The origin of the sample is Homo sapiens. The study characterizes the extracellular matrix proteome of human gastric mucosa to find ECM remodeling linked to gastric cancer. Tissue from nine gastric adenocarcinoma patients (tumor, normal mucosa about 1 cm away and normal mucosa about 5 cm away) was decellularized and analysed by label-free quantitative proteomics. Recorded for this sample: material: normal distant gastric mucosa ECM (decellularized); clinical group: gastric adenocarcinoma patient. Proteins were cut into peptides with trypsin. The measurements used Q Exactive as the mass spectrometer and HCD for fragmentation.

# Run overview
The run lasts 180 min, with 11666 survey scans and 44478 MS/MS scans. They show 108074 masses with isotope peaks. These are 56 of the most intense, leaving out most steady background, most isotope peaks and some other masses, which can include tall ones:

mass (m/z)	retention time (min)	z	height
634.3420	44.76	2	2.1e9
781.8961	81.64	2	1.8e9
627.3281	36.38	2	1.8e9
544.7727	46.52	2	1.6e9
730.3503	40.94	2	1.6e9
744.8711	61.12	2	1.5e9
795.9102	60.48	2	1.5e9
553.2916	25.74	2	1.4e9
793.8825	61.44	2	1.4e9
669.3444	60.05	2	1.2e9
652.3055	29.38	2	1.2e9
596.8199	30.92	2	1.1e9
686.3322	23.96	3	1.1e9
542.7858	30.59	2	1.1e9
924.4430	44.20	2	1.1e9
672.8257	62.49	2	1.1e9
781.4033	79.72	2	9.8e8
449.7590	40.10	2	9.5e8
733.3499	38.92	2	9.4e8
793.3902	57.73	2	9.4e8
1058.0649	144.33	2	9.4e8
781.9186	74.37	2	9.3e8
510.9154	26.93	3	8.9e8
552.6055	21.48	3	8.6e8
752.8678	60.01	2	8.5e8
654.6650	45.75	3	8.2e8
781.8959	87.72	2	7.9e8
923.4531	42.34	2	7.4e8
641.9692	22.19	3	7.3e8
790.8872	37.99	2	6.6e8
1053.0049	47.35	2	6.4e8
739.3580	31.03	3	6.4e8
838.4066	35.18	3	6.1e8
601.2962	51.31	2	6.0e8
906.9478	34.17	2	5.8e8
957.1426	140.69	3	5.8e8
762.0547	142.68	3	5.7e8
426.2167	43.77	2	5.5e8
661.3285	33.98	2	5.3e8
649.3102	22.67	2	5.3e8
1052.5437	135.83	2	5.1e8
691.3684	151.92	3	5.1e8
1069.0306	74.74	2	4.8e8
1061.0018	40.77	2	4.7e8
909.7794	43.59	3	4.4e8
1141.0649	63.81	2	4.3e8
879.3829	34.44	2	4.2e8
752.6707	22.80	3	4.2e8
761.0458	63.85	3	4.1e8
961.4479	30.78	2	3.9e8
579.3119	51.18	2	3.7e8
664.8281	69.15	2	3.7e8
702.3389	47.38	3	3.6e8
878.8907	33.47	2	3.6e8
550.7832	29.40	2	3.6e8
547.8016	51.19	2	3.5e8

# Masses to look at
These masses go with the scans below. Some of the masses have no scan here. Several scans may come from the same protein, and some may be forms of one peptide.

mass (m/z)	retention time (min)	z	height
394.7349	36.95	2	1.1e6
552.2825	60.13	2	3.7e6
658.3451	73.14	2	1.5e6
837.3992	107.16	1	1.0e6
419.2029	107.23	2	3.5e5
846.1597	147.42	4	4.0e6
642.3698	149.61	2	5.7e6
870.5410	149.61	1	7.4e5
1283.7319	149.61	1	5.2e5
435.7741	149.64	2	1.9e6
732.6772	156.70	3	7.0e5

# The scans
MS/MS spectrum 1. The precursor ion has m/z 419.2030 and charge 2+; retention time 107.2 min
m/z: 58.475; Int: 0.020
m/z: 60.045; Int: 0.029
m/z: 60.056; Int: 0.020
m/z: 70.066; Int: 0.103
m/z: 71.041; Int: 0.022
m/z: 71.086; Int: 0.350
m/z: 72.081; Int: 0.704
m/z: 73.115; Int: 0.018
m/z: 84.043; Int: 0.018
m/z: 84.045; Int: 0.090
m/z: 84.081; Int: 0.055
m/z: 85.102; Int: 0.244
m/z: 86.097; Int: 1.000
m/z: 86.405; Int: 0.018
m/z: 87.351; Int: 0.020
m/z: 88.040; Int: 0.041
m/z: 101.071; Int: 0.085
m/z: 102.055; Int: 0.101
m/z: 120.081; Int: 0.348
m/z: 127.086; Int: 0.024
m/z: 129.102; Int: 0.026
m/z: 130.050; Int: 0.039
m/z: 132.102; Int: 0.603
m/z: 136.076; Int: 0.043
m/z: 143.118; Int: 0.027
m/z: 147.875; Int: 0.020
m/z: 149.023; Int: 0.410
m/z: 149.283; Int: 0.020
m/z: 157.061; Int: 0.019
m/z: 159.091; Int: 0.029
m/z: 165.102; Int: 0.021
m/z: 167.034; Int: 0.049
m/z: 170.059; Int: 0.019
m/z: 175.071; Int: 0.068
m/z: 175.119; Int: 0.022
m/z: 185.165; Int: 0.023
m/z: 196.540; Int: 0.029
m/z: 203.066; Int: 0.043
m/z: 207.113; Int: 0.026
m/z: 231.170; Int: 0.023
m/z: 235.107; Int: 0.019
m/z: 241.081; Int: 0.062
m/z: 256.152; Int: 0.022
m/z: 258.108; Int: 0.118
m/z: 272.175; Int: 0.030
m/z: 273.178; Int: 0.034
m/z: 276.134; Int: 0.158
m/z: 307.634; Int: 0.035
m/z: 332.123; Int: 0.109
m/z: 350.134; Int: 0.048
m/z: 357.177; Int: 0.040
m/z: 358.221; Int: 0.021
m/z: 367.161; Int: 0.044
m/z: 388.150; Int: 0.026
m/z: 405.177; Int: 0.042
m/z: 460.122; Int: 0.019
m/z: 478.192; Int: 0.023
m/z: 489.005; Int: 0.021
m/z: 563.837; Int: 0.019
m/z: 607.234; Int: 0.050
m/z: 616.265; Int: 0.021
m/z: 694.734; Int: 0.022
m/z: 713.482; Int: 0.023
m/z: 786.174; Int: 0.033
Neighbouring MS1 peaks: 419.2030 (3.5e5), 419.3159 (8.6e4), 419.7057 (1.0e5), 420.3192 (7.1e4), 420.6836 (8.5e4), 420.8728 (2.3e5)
Candidate sequences:
1. DSFQEVL 0.90
From: Collagen alpha-3(VI) chain (COL6A3, P12111) (or a close relative)
Fragment ions:
m/z: 58.475; Int: 0.020 = none
m/z: 60.045; Int: 0.029 = imm(S)
m/z: 60.056; Int: 0.020 = none
m/z: 70.066; Int: 0.103 = none
m/z: 71.041; Int: 0.022 = none
m/z: 71.086; Int: 0.350 = none
m/z: 72.081; Int: 0.704 = imm(V)
m/z: 73.115; Int: 0.018 = none
m/z: 84.043; Int: 0.018 = none
m/z: 84.045; Int: 0.090 = imm(E-H2O)
m/z: 84.081; Int: 0.055 = none
m/z: 85.102; Int: 0.244 = none
m/z: 86.097; Int: 1.000 = imm(L/I)
m/z: 86.405; Int: 0.018 = none
m/z: 87.351; Int: 0.020 = none
m/z: 88.040; Int: 0.041 = a1
m/z: 101.071; Int: 0.085 = imm(Q)
m/z: 102.055; Int: 0.101 = imm(E)
m/z: 120.081; Int: 0.348 = imm(F)
m/z: 127.086; Int: 0.024 = none
m/z: 129.102; Int: 0.026 = none
m/z: 130.050; Int: 0.039 = none
m/z: 132.102; Int: 0.603 = y1
m/z: 136.076; Int: 0.043 = none
m/z: 143.118; Int: 0.027 = none
m/z: 147.875; Int: 0.020 = none
m/z: 149.023; Int: 0.410 = none
m/z: 149.283; Int: 0.020 = none
m/z: 157.061; Int: 0.019 = none
m/z: 159.091; Int: 0.029 = none
m/z: 165.102; Int: 0.021 = none
m/z: 167.034; Int: 0.049 = none
m/z: 170.059; Int: 0.019 = none
m/z: 175.071; Int: 0.068 = a2
m/z: 175.119; Int: 0.022 = none
m/z: 185.165; Int: 0.023 = none
m/z: 196.540; Int: 0.029 = none
m/z: 203.066; Int: 0.043 = b2
m/z: 207.113; Int: 0.026 = int SF-CO
m/z: 231.170; Int: 0.023 = y2
m/z: 235.107; Int: 0.019 = int SF
m/z: 241.081; Int: 0.062 = none
m/z: 256.152; Int: 0.022 = none
m/z: 258.108; Int: 0.118 = int QE
m/z: 272.175; Int: 0.030 = none
m/z: 273.178; Int: 0.034 = none
m/z: 276.134; Int: 0.158 = int FQ
m/z: 307.634; Int: 0.035 = none
m/z: 332.123; Int: 0.109 = b3-H2O
m/z: 350.134; Int: 0.048 = b3
m/z: 357.177; Int: 0.040 = int QEV
m/z: 358.221; Int: 0.021 = none
m/z: 367.161; Int: 0.044 = none
m/z: 388.150; Int: 0.026 = none
m/z: 405.177; Int: 0.042 = int FQE
m/z: 460.122; Int: 0.019 = none
m/z: 478.192; Int: 0.023 = b4
m/z: 489.005; Int: 0.021 = none
m/z: 563.837; Int: 0.019 = none
m/z: 607.234; Int: 0.050 = b5
m/z: 616.265; Int: 0.021 = none
m/z: 694.734; Int: 0.022 = none
m/z: 713.482; Int: 0.023 = none
m/z: 786.174; Int: 0.033 = none

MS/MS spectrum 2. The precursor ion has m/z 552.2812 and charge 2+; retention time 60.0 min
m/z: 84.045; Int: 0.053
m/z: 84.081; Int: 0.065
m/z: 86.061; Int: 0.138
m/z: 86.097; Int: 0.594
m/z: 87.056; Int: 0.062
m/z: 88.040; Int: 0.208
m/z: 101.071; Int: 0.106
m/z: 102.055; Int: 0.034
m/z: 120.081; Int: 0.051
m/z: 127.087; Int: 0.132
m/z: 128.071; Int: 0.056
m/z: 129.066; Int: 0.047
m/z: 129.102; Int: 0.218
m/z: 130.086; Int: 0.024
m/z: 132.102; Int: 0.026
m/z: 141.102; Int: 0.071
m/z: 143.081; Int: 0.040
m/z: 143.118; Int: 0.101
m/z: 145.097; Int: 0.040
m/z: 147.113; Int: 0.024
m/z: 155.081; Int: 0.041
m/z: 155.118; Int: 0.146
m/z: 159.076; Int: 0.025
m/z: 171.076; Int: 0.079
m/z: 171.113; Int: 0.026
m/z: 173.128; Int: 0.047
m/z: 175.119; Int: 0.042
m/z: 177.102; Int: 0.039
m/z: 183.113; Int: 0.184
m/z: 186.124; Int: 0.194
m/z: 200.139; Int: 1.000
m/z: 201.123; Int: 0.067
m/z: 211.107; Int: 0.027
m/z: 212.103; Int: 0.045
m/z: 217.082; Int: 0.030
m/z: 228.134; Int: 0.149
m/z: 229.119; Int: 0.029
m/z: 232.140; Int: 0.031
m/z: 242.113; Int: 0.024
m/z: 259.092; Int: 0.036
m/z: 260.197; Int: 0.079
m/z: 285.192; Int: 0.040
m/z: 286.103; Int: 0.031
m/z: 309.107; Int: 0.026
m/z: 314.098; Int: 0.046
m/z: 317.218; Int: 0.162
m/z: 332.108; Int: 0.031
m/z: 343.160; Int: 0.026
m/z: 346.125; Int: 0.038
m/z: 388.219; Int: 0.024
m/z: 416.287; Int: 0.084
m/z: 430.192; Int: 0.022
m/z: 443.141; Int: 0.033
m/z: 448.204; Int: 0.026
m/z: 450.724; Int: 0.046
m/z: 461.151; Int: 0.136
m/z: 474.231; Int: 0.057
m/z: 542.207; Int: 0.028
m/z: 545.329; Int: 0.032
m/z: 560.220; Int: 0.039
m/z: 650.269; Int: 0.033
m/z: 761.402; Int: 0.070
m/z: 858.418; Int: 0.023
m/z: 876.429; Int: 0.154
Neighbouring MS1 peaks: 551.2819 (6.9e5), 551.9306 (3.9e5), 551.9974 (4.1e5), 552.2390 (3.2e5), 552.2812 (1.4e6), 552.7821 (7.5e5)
Candidate sequences:
1. NIDSEEVGKI 0.99
From: Collagen alpha-3(VI) chain (COL6A3, P12111)
Fragment ions:
m/z: 84.045; Int: 0.053 = imm(E-H2O)
m/z: 84.081; Int: 0.065 = imm(K-NH3)
m/z: 86.061; Int: 0.138 = none
m/z: 86.097; Int: 0.594 = imm(L/I)
m/z: 87.056; Int: 0.062 = a1
m/z: 88.040; Int: 0.208 = imm(D)
m/z: 101.071; Int: 0.106 = none
m/z: 102.055; Int: 0.034 = imm(E)
m/z: 120.081; Int: 0.051 = none
m/z: 127.087; Int: 0.132 = none
m/z: 128.071; Int: 0.056 = none
m/z: 129.066; Int: 0.047 = none
m/z: 129.102; Int: 0.218 = none
m/z: 130.086; Int: 0.024 = none
m/z: 132.102; Int: 0.026 = y1
m/z: 141.102; Int: 0.071 = none
m/z: 143.081; Int: 0.040 = none
m/z: 143.118; Int: 0.101 = none
m/z: 145.097; Int: 0.040 = none
m/z: 147.113; Int: 0.024 = none
m/z: 155.081; Int: 0.041 = none
m/z: 155.118; Int: 0.146 = none
m/z: 159.076; Int: 0.025 = none
m/z: 171.076; Int: 0.079 = none
m/z: 171.113; Int: 0.026 = none
m/z: 173.128; Int: 0.047 = none
m/z: 175.119; Int: 0.042 = none
m/z: 177.102; Int: 0.039 = none
m/z: 183.113; Int: 0.184 = none
m/z: 186.124; Int: 0.194 = int GK
m/z: 200.139; Int: 1.000 = a2
m/z: 201.123; Int: 0.067 = int ID-CO
m/z: 211.107; Int: 0.027 = b2-NH3
m/z: 212.103; Int: 0.045 = none
m/z: 217.082; Int: 0.030 = int SE
m/z: 228.134; Int: 0.149 = b2
m/z: 229.119; Int: 0.029 = int ID
m/z: 232.140; Int: 0.031 = none
m/z: 242.113; Int: 0.024 = none
m/z: 259.092; Int: 0.036 = int EE
m/z: 260.197; Int: 0.079 = y2
m/z: 285.192; Int: 0.040 = int VGK
m/z: 286.103; Int: 0.031 = none
m/z: 309.107; Int: 0.026 = none
m/z: 314.098; Int: 0.046 = int DSE-H2O
m/z: 317.218; Int: 0.162 = y3
m/z: 332.108; Int: 0.031 = int DSE
m/z: 343.160; Int: 0.026 = b3
m/z: 346.125; Int: 0.038 = int SEE
m/z: 388.219; Int: 0.024 = none
m/z: 416.287; Int: 0.084 = y4
m/z: 430.192; Int: 0.022 = b4
m/z: 443.141; Int: 0.033 = none
m/z: 448.204; Int: 0.026 = none
m/z: 450.724; Int: 0.046 = none
m/z: 461.151; Int: 0.136 = int DSEE
m/z: 474.231; Int: 0.057 = none
m/z: 542.207; Int: 0.028 = b5-NH3
m/z: 545.329; Int: 0.032 = y5
m/z: 560.220; Int: 0.039 = none
m/z: 650.269; Int: 0.033 = none
m/z: 761.402; Int: 0.070 = y7
m/z: 858.418; Int: 0.023 = y8-H2O
m/z: 876.429; Int: 0.154 = y8

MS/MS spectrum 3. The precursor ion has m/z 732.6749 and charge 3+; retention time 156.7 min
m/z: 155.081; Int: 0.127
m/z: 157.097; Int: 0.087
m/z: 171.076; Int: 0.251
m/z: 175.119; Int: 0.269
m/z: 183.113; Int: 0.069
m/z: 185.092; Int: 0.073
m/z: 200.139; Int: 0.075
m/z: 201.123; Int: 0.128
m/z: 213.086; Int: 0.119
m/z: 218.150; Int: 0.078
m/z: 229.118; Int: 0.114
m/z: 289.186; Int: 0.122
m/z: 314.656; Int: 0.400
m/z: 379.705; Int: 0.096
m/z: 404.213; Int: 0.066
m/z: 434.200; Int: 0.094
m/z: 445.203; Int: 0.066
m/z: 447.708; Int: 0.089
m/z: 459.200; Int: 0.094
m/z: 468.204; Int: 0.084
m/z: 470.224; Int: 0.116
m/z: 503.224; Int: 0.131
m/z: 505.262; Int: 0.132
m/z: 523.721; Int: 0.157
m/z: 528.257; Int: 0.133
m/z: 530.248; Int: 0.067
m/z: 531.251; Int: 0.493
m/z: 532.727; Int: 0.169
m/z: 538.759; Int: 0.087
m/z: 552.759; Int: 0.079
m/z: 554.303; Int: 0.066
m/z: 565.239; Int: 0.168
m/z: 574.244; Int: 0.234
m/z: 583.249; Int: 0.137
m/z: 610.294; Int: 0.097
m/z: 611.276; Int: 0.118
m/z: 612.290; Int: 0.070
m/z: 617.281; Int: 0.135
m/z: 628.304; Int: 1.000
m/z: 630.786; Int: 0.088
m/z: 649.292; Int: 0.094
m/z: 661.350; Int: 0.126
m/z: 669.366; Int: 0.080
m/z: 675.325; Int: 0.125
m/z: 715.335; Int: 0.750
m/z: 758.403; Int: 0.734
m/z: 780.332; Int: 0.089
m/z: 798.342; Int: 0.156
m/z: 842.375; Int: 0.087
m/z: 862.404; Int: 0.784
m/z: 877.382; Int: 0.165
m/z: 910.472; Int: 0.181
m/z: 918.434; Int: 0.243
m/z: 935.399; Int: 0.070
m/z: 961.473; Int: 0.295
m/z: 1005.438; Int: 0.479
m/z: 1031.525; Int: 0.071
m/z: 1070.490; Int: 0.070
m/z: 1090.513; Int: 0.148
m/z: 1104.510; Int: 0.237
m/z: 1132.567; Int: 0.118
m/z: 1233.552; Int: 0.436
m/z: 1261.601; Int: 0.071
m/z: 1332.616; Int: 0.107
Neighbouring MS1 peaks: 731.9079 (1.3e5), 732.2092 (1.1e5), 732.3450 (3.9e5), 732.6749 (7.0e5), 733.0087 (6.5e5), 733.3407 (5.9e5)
Candidate sequences:
1. ETLHDAMHETLC[+57.0215]PGVTDAAK 0.99
From: Collagen alpha-3(VI) chain (COL6A3, P12111)
Fragment ions:
m/z: 155.081; Int: 0.127 = none
m/z: 157.097; Int: 0.087 = none
m/z: 171.076; Int: 0.251 = none
m/z: 175.119; Int: 0.269 = none
m/z: 183.113; Int: 0.069 = none
m/z: 185.092; Int: 0.073 = none
m/z: 200.139; Int: 0.075 = y2-H2O
m/z: 201.123; Int: 0.128 = y2-NH3
m/z: 213.086; Int: 0.119 = b2-H2O
m/z: 218.150; Int: 0.078 = y2
m/z: 229.118; Int: 0.114 = none
m/z: 289.186; Int: 0.122 = y3
m/z: 314.656; Int: 0.400 = none
m/z: 379.705; Int: 0.096 = y8 2+
m/z: 404.213; Int: 0.066 = y4
m/z: 434.200; Int: 0.094 = none
m/z: 445.203; Int: 0.066 = none
m/z: 447.708; Int: 0.089 = none
m/z: 459.200; Int: 0.094 = b8-H2O 2+
m/z: 468.204; Int: 0.084 = b8 2+
m/z: 470.224; Int: 0.116 = int PGVTD
m/z: 503.224; Int: 0.131 = none
m/z: 505.262; Int: 0.132 = y5
m/z: 523.721; Int: 0.157 = b9-H2O 2+
m/z: 528.257; Int: 0.133 = none
m/z: 530.248; Int: 0.067 = none
m/z: 531.251; Int: 0.493 = none
m/z: 532.727; Int: 0.169 = b9 2+
m/z: 538.759; Int: 0.087 = none
m/z: 552.759; Int: 0.079 = none
m/z: 554.303; Int: 0.066 = none
m/z: 565.239; Int: 0.168 = none
m/z: 574.244; Int: 0.234 = b10-H2O 2+
m/z: 583.249; Int: 0.137 = b10 2+
m/z: 610.294; Int: 0.097 = none
m/z: 611.276; Int: 0.118 = none
m/z: 612.290; Int: 0.070 = none
m/z: 617.281; Int: 0.135 = none
m/z: 628.304; Int: 1.000 = none
m/z: 630.786; Int: 0.088 = b11-H2O 2+
m/z: 649.292; Int: 0.094 = b6-H2O
m/z: 661.350; Int: 0.126 = y7
m/z: 669.366; Int: 0.080 = none
m/z: 675.325; Int: 0.125 = none
m/z: 715.335; Int: 0.750 = none
m/z: 758.403; Int: 0.734 = y8
m/z: 780.332; Int: 0.089 = b7-H2O
m/z: 798.342; Int: 0.156 = b7
m/z: 842.375; Int: 0.087 = none
m/z: 862.404; Int: 0.784 = none
m/z: 877.382; Int: 0.165 = none
m/z: 910.472; Int: 0.181 = none
m/z: 918.434; Int: 0.243 = y9
m/z: 935.399; Int: 0.070 = b8
m/z: 961.473; Int: 0.295 = none
m/z: 1005.438; Int: 0.479 = none
m/z: 1031.525; Int: 0.071 = y10
m/z: 1070.490; Int: 0.070 = none
m/z: 1090.513; Int: 0.148 = none
m/z: 1104.510; Int: 0.237 = none
m/z: 1132.567; Int: 0.118 = y11
m/z: 1233.552; Int: 0.436 = none
m/z: 1261.601; Int: 0.071 = y12
m/z: 1332.616; Int: 0.107 = none

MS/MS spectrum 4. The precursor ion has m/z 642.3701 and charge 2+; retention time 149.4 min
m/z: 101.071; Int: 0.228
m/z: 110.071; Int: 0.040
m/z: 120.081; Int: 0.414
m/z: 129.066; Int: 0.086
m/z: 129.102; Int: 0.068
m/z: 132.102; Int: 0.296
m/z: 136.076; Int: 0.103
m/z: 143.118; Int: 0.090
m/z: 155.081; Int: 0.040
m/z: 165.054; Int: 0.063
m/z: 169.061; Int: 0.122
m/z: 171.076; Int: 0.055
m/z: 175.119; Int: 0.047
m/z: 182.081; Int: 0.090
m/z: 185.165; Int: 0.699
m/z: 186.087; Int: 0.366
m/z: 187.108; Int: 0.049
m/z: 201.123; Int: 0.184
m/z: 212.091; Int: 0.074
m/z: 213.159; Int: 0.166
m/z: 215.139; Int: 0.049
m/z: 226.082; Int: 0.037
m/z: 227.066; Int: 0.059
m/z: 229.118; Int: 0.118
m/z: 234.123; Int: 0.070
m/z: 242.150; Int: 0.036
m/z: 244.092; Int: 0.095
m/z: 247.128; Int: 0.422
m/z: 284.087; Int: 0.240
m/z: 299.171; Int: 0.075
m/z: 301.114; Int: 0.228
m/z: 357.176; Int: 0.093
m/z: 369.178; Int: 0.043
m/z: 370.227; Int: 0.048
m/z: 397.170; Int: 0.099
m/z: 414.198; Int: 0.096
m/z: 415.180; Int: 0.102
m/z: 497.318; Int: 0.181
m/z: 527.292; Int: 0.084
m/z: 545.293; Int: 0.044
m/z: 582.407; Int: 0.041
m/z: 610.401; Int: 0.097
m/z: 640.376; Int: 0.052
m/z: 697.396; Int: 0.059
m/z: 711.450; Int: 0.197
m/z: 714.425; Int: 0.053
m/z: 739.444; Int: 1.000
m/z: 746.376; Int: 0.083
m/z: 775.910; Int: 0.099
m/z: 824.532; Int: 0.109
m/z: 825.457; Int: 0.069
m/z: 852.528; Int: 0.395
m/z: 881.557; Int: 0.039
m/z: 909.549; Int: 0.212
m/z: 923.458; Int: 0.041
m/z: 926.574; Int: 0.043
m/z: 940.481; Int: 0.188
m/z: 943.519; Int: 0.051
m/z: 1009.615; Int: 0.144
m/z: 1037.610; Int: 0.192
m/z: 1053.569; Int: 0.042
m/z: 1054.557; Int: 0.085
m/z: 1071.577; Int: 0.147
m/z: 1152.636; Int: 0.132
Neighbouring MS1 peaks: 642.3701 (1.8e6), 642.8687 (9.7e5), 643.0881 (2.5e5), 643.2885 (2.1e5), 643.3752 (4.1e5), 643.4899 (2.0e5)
Candidate sequences:
1. VIQRLEIGQDL 0.99
From: Collagen alpha-3(VI) chain (COL6A3, P12111)
Fragment ions:
m/z: 101.071; Int: 0.228 = imm(Q)
m/z: 110.071; Int: 0.040 = none
m/z: 120.081; Int: 0.414 = none
m/z: 129.066; Int: 0.086 = none
m/z: 129.102; Int: 0.068 = none
m/z: 132.102; Int: 0.296 = y1
m/z: 136.076; Int: 0.103 = none
m/z: 143.118; Int: 0.090 = none
m/z: 155.081; Int: 0.040 = none
m/z: 165.054; Int: 0.063 = none
m/z: 169.061; Int: 0.122 = none
m/z: 171.076; Int: 0.055 = none
m/z: 175.119; Int: 0.047 = none
m/z: 182.081; Int: 0.090 = none
m/z: 185.165; Int: 0.699 = a2
m/z: 186.087; Int: 0.366 = int GQ
m/z: 187.108; Int: 0.049 = none
m/z: 201.123; Int: 0.184 = none
m/z: 212.091; Int: 0.074 = none
m/z: 213.159; Int: 0.166 = b2
m/z: 215.139; Int: 0.049 = none
m/z: 226.082; Int: 0.037 = none
m/z: 227.066; Int: 0.059 = none
m/z: 229.118; Int: 0.118 = y2-H2O
m/z: 234.123; Int: 0.070 = none
m/z: 242.150; Int: 0.036 = int IQ
m/z: 244.092; Int: 0.095 = int QD
m/z: 247.128; Int: 0.422 = y2
m/z: 284.087; Int: 0.240 = none
m/z: 299.171; Int: 0.075 = int IGQ
m/z: 301.114; Int: 0.228 = int GQD
m/z: 357.176; Int: 0.093 = y3-H2O
m/z: 369.178; Int: 0.043 = none
m/z: 370.227; Int: 0.048 = b6 2+
m/z: 397.170; Int: 0.099 = none
m/z: 414.198; Int: 0.096 = y4-H2O
m/z: 415.180; Int: 0.102 = y4-NH3
m/z: 497.318; Int: 0.181 = b4
m/z: 527.292; Int: 0.084 = int QRLE
m/z: 545.293; Int: 0.044 = y5
m/z: 582.407; Int: 0.041 = a5
m/z: 610.401; Int: 0.097 = b5
m/z: 640.376; Int: 0.052 = none
m/z: 697.396; Int: 0.059 = none
m/z: 711.450; Int: 0.197 = a6
m/z: 714.425; Int: 0.053 = none
m/z: 739.444; Int: 1.000 = b6
m/z: 746.376; Int: 0.083 = none
m/z: 775.910; Int: 0.099 = none
m/z: 824.532; Int: 0.109 = a7
m/z: 825.457; Int: 0.069 = none
m/z: 852.528; Int: 0.395 = b7
m/z: 881.557; Int: 0.039 = a8
m/z: 909.549; Int: 0.212 = b8
m/z: 923.458; Int: 0.041 = none
m/z: 926.574; Int: 0.043 = none
m/z: 940.481; Int: 0.188 = none
m/z: 943.519; Int: 0.051 = y8
m/z: 1009.615; Int: 0.144 = a9
m/z: 1037.610; Int: 0.192 = b9
m/z: 1053.569; Int: 0.042 = y9-H2O
m/z: 1054.557; Int: 0.085 = y9-NH3
m/z: 1071.577; Int: 0.147 = y9
m/z: 1152.636; Int: 0.132 = b10

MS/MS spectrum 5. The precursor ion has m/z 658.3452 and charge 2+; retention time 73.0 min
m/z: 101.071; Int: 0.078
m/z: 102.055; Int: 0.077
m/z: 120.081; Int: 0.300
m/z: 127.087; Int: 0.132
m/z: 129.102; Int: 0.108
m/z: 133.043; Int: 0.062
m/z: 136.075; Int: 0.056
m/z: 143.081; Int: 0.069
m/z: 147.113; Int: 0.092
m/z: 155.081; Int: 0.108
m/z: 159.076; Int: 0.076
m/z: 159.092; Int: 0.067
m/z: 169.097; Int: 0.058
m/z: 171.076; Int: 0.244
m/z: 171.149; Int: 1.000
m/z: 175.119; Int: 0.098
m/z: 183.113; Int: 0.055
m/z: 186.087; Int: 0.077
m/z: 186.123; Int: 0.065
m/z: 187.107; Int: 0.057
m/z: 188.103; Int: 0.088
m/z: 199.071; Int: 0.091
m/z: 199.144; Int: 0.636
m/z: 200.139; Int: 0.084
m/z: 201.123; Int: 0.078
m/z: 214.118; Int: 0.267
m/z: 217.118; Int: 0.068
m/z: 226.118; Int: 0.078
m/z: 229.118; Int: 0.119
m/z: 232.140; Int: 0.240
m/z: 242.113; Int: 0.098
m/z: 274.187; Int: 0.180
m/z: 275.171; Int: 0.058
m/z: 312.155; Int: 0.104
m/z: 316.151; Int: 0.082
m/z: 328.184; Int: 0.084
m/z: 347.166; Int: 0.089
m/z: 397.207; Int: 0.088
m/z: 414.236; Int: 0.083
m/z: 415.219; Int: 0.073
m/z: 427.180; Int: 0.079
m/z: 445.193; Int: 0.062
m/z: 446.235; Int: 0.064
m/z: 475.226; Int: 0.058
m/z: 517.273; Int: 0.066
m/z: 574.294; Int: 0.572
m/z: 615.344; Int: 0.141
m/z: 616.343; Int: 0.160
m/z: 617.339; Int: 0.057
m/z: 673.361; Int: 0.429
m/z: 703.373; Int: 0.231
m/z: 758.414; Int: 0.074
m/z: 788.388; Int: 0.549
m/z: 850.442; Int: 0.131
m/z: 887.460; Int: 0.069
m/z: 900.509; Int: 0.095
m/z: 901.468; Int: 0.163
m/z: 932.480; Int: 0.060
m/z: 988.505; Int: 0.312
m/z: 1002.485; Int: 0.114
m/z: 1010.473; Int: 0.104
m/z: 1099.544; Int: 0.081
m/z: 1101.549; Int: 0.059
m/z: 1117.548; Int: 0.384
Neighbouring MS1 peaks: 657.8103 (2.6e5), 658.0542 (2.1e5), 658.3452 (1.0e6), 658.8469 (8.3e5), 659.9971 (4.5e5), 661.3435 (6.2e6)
Candidate sequences:
1. VVESLDVGQDRV 0.99
From: Collagen alpha-3(VI) chain (COL6A3, P12111)
Fragment ions:
m/z: 101.071; Int: 0.078 = imm(Q)
m/z: 102.055; Int: 0.077 = imm(E)
m/z: 120.081; Int: 0.300 = none
m/z: 127.087; Int: 0.132 = none
m/z: 129.102; Int: 0.108 = none
m/z: 133.043; Int: 0.062 = none
m/z: 136.075; Int: 0.056 = none
m/z: 143.081; Int: 0.069 = none
m/z: 147.113; Int: 0.092 = none
m/z: 155.081; Int: 0.108 = none
m/z: 159.076; Int: 0.076 = none
m/z: 159.092; Int: 0.067 = none
m/z: 169.097; Int: 0.058 = none
m/z: 171.076; Int: 0.244 = none
m/z: 171.149; Int: 1.000 = a2
m/z: 175.119; Int: 0.098 = none
m/z: 183.113; Int: 0.055 = int SL-H2O
m/z: 186.087; Int: 0.077 = int GQ
m/z: 186.123; Int: 0.065 = none
m/z: 187.107; Int: 0.057 = none
m/z: 188.103; Int: 0.088 = none
m/z: 199.071; Int: 0.091 = none
m/z: 199.144; Int: 0.636 = b2
m/z: 200.139; Int: 0.084 = none
m/z: 201.123; Int: 0.078 = int SL
m/z: 214.118; Int: 0.267 = none
m/z: 217.118; Int: 0.068 = none
m/z: 226.118; Int: 0.078 = none
m/z: 229.118; Int: 0.119 = int VE
m/z: 232.140; Int: 0.240 = none
m/z: 242.113; Int: 0.098 = none
m/z: 274.187; Int: 0.180 = y2
m/z: 275.171; Int: 0.058 = none
m/z: 312.155; Int: 0.104 = none
m/z: 316.151; Int: 0.082 = int VES
m/z: 328.184; Int: 0.084 = b3
m/z: 347.166; Int: 0.089 = none
m/z: 397.207; Int: 0.088 = b4-H2O
m/z: 414.236; Int: 0.083 = none
m/z: 415.219; Int: 0.073 = b4
m/z: 427.180; Int: 0.079 = none
m/z: 445.193; Int: 0.062 = int ESLD
m/z: 446.235; Int: 0.064 = none
m/z: 475.226; Int: 0.058 = none
m/z: 517.273; Int: 0.066 = y4
m/z: 574.294; Int: 0.572 = y5
m/z: 615.344; Int: 0.141 = none
m/z: 616.343; Int: 0.160 = none
m/z: 617.339; Int: 0.057 = none
m/z: 673.361; Int: 0.429 = y6
m/z: 703.373; Int: 0.231 = none
m/z: 758.414; Int: 0.074 = none
m/z: 788.388; Int: 0.549 = y7
m/z: 850.442; Int: 0.131 = none
m/z: 887.460; Int: 0.069 = none
m/z: 900.509; Int: 0.095 = none
m/z: 901.468; Int: 0.163 = y8
m/z: 932.480; Int: 0.060 = none
m/z: 988.505; Int: 0.312 = y9
m/z: 1002.485; Int: 0.114 = none
m/z: 1010.473; Int: 0.104 = none
m/z: 1099.544; Int: 0.081 = y10-H2O
m/z: 1101.549; Int: 0.059 = none
m/z: 1117.548; Int: 0.384 = y10

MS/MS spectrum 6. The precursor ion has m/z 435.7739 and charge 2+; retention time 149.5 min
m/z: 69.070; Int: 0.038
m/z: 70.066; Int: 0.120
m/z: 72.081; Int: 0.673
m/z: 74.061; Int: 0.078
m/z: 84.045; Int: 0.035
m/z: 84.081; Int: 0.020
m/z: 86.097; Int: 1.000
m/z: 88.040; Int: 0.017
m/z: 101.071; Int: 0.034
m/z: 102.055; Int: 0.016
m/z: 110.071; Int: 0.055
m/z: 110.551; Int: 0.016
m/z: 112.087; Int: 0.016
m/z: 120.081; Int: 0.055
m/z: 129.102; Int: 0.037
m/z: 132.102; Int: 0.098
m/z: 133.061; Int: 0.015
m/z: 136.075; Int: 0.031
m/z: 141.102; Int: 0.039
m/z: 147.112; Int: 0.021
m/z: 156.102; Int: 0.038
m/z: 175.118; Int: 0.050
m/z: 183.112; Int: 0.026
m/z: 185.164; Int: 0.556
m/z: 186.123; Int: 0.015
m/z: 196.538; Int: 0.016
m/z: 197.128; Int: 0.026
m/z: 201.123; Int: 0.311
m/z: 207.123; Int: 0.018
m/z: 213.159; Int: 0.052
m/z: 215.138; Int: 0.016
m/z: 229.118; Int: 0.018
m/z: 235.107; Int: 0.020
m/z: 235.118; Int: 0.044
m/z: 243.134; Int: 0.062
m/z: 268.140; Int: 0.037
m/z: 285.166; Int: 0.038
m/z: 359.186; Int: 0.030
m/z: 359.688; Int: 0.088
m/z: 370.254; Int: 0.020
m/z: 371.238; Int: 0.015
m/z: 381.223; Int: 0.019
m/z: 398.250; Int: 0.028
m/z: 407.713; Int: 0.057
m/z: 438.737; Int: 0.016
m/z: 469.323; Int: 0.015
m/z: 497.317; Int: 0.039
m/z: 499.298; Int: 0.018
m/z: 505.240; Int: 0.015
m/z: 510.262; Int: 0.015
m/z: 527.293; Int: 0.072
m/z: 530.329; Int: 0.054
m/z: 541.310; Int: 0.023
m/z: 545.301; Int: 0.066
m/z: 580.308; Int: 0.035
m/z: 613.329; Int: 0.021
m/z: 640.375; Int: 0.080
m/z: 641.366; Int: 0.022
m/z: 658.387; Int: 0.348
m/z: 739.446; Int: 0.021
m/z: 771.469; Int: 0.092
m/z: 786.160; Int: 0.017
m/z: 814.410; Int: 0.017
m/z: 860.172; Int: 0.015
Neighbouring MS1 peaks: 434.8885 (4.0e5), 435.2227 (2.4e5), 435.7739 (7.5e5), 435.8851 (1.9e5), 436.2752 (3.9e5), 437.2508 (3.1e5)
Compared with scan 4, the neutral mass is about 413.19 Da lighter. The two peak together, so the shorter may have broken off the longer in the ion source. Recurring here: scan 4's b2, b4, b6 and y1. Shifted by that mass: scan 4's y8 to 530.329 (y4 here), y9 to 658.387 (y5 here).
Candidate sequences:
1. VIQRLEI 0.98
From: Collagen alpha-3(VI) chain (COL6A3, P12111)
Fragment ions:
m/z: 69.070; Int: 0.038 = none
m/z: 70.066; Int: 0.120 = none
m/z: 72.081; Int: 0.673 = imm(V)
m/z: 74.061; Int: 0.078 = none
m/z: 84.045; Int: 0.035 = imm(E-H2O)
m/z: 84.081; Int: 0.020 = none
m/z: 86.097; Int: 1.000 = imm(L/I)
m/z: 88.040; Int: 0.017 = none
m/z: 101.071; Int: 0.034 = imm(Q)
m/z: 102.055; Int: 0.016 = imm(E)
m/z: 110.071; Int: 0.055 = none
m/z: 110.551; Int: 0.016 = none
m/z: 112.087; Int: 0.016 = imm(R-NH3)
m/z: 120.081; Int: 0.055 = none
m/z: 129.102; Int: 0.037 = none
m/z: 132.102; Int: 0.098 = y1
m/z: 133.061; Int: 0.015 = none
m/z: 136.075; Int: 0.031 = none
m/z: 141.102; Int: 0.039 = none
m/z: 147.112; Int: 0.021 = none
m/z: 156.102; Int: 0.038 = none
m/z: 175.118; Int: 0.050 = none
m/z: 183.112; Int: 0.026 = none
m/z: 185.164; Int: 0.556 = a2
m/z: 186.123; Int: 0.015 = none
m/z: 196.538; Int: 0.016 = none
m/z: 197.128; Int: 0.026 = none
m/z: 201.123; Int: 0.311 = none
m/z: 207.123; Int: 0.018 = none
m/z: 213.159; Int: 0.052 = b2
m/z: 215.138; Int: 0.016 = none
m/z: 229.118; Int: 0.018 = none
m/z: 235.107; Int: 0.020 = none
m/z: 235.118; Int: 0.044 = none
m/z: 243.134; Int: 0.062 = y2-H2O
m/z: 268.140; Int: 0.037 = none
m/z: 285.166; Int: 0.038 = int QR
m/z: 359.186; Int: 0.030 = none
m/z: 359.688; Int: 0.088 = none
m/z: 370.254; Int: 0.020 = none
m/z: 371.238; Int: 0.015 = none
m/z: 381.223; Int: 0.019 = none
m/z: 398.250; Int: 0.028 = int IQR
m/z: 407.713; Int: 0.057 = none
m/z: 438.737; Int: 0.016 = none
m/z: 469.323; Int: 0.015 = a4
m/z: 497.317; Int: 0.039 = b4
m/z: 499.298; Int: 0.018 = none
m/z: 505.240; Int: 0.015 = none
m/z: 510.262; Int: 0.015 = none
m/z: 527.293; Int: 0.072 = int QRLE
m/z: 530.329; Int: 0.054 = y4
m/z: 541.310; Int: 0.023 = none
m/z: 545.301; Int: 0.066 = none
m/z: 580.308; Int: 0.035 = none
m/z: 613.329; Int: 0.021 = none
m/z: 640.375; Int: 0.080 = y5-H2O
m/z: 641.366; Int: 0.022 = y5-NH3
m/z: 658.387; Int: 0.348 = y5
m/z: 739.446; Int: 0.021 = b6
m/z: 771.469; Int: 0.092 = y6
m/z: 786.160; Int: 0.017 = none
m/z: 814.410; Int: 0.017 = none
m/z: 860.172; Int: 0.015 = none

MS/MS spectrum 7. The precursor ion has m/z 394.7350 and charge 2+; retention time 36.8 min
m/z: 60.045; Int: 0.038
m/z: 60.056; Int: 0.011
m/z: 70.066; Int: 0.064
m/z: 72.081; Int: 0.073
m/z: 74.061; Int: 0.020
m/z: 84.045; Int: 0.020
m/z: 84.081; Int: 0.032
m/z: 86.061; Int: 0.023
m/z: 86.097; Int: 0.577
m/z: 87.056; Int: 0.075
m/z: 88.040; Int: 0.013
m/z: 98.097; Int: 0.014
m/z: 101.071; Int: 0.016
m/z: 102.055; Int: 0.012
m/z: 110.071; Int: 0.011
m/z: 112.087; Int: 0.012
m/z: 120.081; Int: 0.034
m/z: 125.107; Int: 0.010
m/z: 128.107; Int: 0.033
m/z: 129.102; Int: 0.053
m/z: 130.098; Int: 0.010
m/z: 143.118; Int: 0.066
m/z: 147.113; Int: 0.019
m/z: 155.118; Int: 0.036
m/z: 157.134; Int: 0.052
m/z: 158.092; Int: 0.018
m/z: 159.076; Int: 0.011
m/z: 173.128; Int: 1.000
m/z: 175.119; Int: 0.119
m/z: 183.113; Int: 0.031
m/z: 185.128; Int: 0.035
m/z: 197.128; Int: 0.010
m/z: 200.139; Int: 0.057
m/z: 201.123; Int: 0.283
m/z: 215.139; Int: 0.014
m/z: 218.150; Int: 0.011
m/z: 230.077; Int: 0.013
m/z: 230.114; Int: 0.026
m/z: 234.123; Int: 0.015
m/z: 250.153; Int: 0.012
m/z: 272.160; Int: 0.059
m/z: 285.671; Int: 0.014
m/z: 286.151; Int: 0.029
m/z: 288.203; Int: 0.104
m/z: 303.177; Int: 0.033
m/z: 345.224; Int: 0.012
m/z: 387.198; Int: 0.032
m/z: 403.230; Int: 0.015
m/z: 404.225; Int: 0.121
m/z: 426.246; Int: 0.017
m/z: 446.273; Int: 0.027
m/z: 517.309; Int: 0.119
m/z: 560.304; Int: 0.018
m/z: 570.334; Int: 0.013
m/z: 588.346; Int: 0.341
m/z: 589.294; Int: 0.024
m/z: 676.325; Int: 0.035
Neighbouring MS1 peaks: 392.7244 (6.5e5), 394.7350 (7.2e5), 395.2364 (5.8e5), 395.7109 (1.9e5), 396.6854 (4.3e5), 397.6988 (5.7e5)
Candidate sequences:
1. SLALTQR 0.98
From: Collagen alpha-3(VI) chain (COL6A3, P12111)
Fragment ions:
m/z: 60.045; Int: 0.038 = a1
m/z: 60.056; Int: 0.011 = none
m/z: 70.066; Int: 0.064 = none
m/z: 72.081; Int: 0.073 = none
m/z: 74.061; Int: 0.020 = imm(T)
m/z: 84.045; Int: 0.020 = imm(Q-NH3)
m/z: 84.081; Int: 0.032 = none
m/z: 86.061; Int: 0.023 = none
m/z: 86.097; Int: 0.577 = imm(L/I)
m/z: 87.056; Int: 0.075 = none
m/z: 88.040; Int: 0.013 = none
m/z: 98.097; Int: 0.014 = none
m/z: 101.071; Int: 0.016 = imm(Q)
m/z: 102.055; Int: 0.012 = none
m/z: 110.071; Int: 0.011 = none
m/z: 112.087; Int: 0.012 = imm(R-NH3)
m/z: 120.081; Int: 0.034 = none
m/z: 125.107; Int: 0.010 = none
m/z: 128.107; Int: 0.033 = none
m/z: 129.102; Int: 0.053 = none
m/z: 130.098; Int: 0.010 = none
m/z: 143.118; Int: 0.066 = none
m/z: 147.113; Int: 0.019 = none
m/z: 155.118; Int: 0.036 = none
m/z: 157.134; Int: 0.052 = int LA-CO
m/z: 158.092; Int: 0.018 = y1-NH3
m/z: 159.076; Int: 0.011 = none
m/z: 173.128; Int: 1.000 = a2
m/z: 175.119; Int: 0.119 = y1
m/z: 183.113; Int: 0.031 = b2-H2O
m/z: 185.128; Int: 0.035 = int LA
m/z: 197.128; Int: 0.010 = int LT-H2O
m/z: 200.139; Int: 0.057 = none
m/z: 201.123; Int: 0.283 = b2
m/z: 215.139; Int: 0.014 = int LT
m/z: 218.150; Int: 0.011 = none
m/z: 230.077; Int: 0.013 = none
m/z: 230.114; Int: 0.026 = int TQ
m/z: 234.123; Int: 0.015 = none
m/z: 250.153; Int: 0.012 = y4-H2O 2+
m/z: 272.160; Int: 0.059 = b3
m/z: 285.671; Int: 0.014 = y5-H2O 2+
m/z: 286.151; Int: 0.029 = y2-NH3
m/z: 288.203; Int: 0.104 = none
m/z: 303.177; Int: 0.033 = y2
m/z: 345.224; Int: 0.012 = none
m/z: 387.198; Int: 0.032 = y3-NH3
m/z: 403.230; Int: 0.015 = none
m/z: 404.225; Int: 0.121 = y3
m/z: 426.246; Int: 0.017 = none
m/z: 446.273; Int: 0.027 = none
m/z: 517.309; Int: 0.119 = y4
m/z: 560.304; Int: 0.018 = none
m/z: 570.334; Int: 0.013 = y5-H2O
m/z: 588.346; Int: 0.341 = y5
m/z: 589.294; Int: 0.024 = none
m/z: 676.325; Int: 0.035 = none

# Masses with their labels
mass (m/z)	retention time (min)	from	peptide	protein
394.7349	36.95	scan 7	SLALTQR	COL6A3
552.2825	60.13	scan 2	NIDSEEVGKI	COL6A3
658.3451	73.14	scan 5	VVESLDVGQDRV	COL6A3
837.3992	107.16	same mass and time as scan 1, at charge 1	DSFQEVL	COL6A3 (or a close relative)
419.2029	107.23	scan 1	DSFQEVL	COL6A3 (or a close relative)
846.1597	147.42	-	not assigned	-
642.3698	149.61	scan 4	VIQRLEIGQDL	COL6A3
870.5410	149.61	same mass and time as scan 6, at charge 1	VIQRLEI	COL6A3
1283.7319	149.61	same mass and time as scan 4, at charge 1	VIQRLEIGQDL	COL6A3
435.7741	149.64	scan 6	VIQRLEI	COL6A3
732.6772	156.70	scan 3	ETLHDAMHETLC[+57.0215]PGVTDAAK	COL6A3

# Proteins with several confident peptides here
- Scans 1, 2, 3, 4, 5, 6 and 7: 7 peptides of Collagen alpha-3(VI) chain (COL6A3, P12111). These scans cover residues 471-481, 1054-1065, 1653-1659, 1763-1769, 1780-1789 and 1814-1833 of its 3177 residues. 1 of the peptides could also come from a close relative.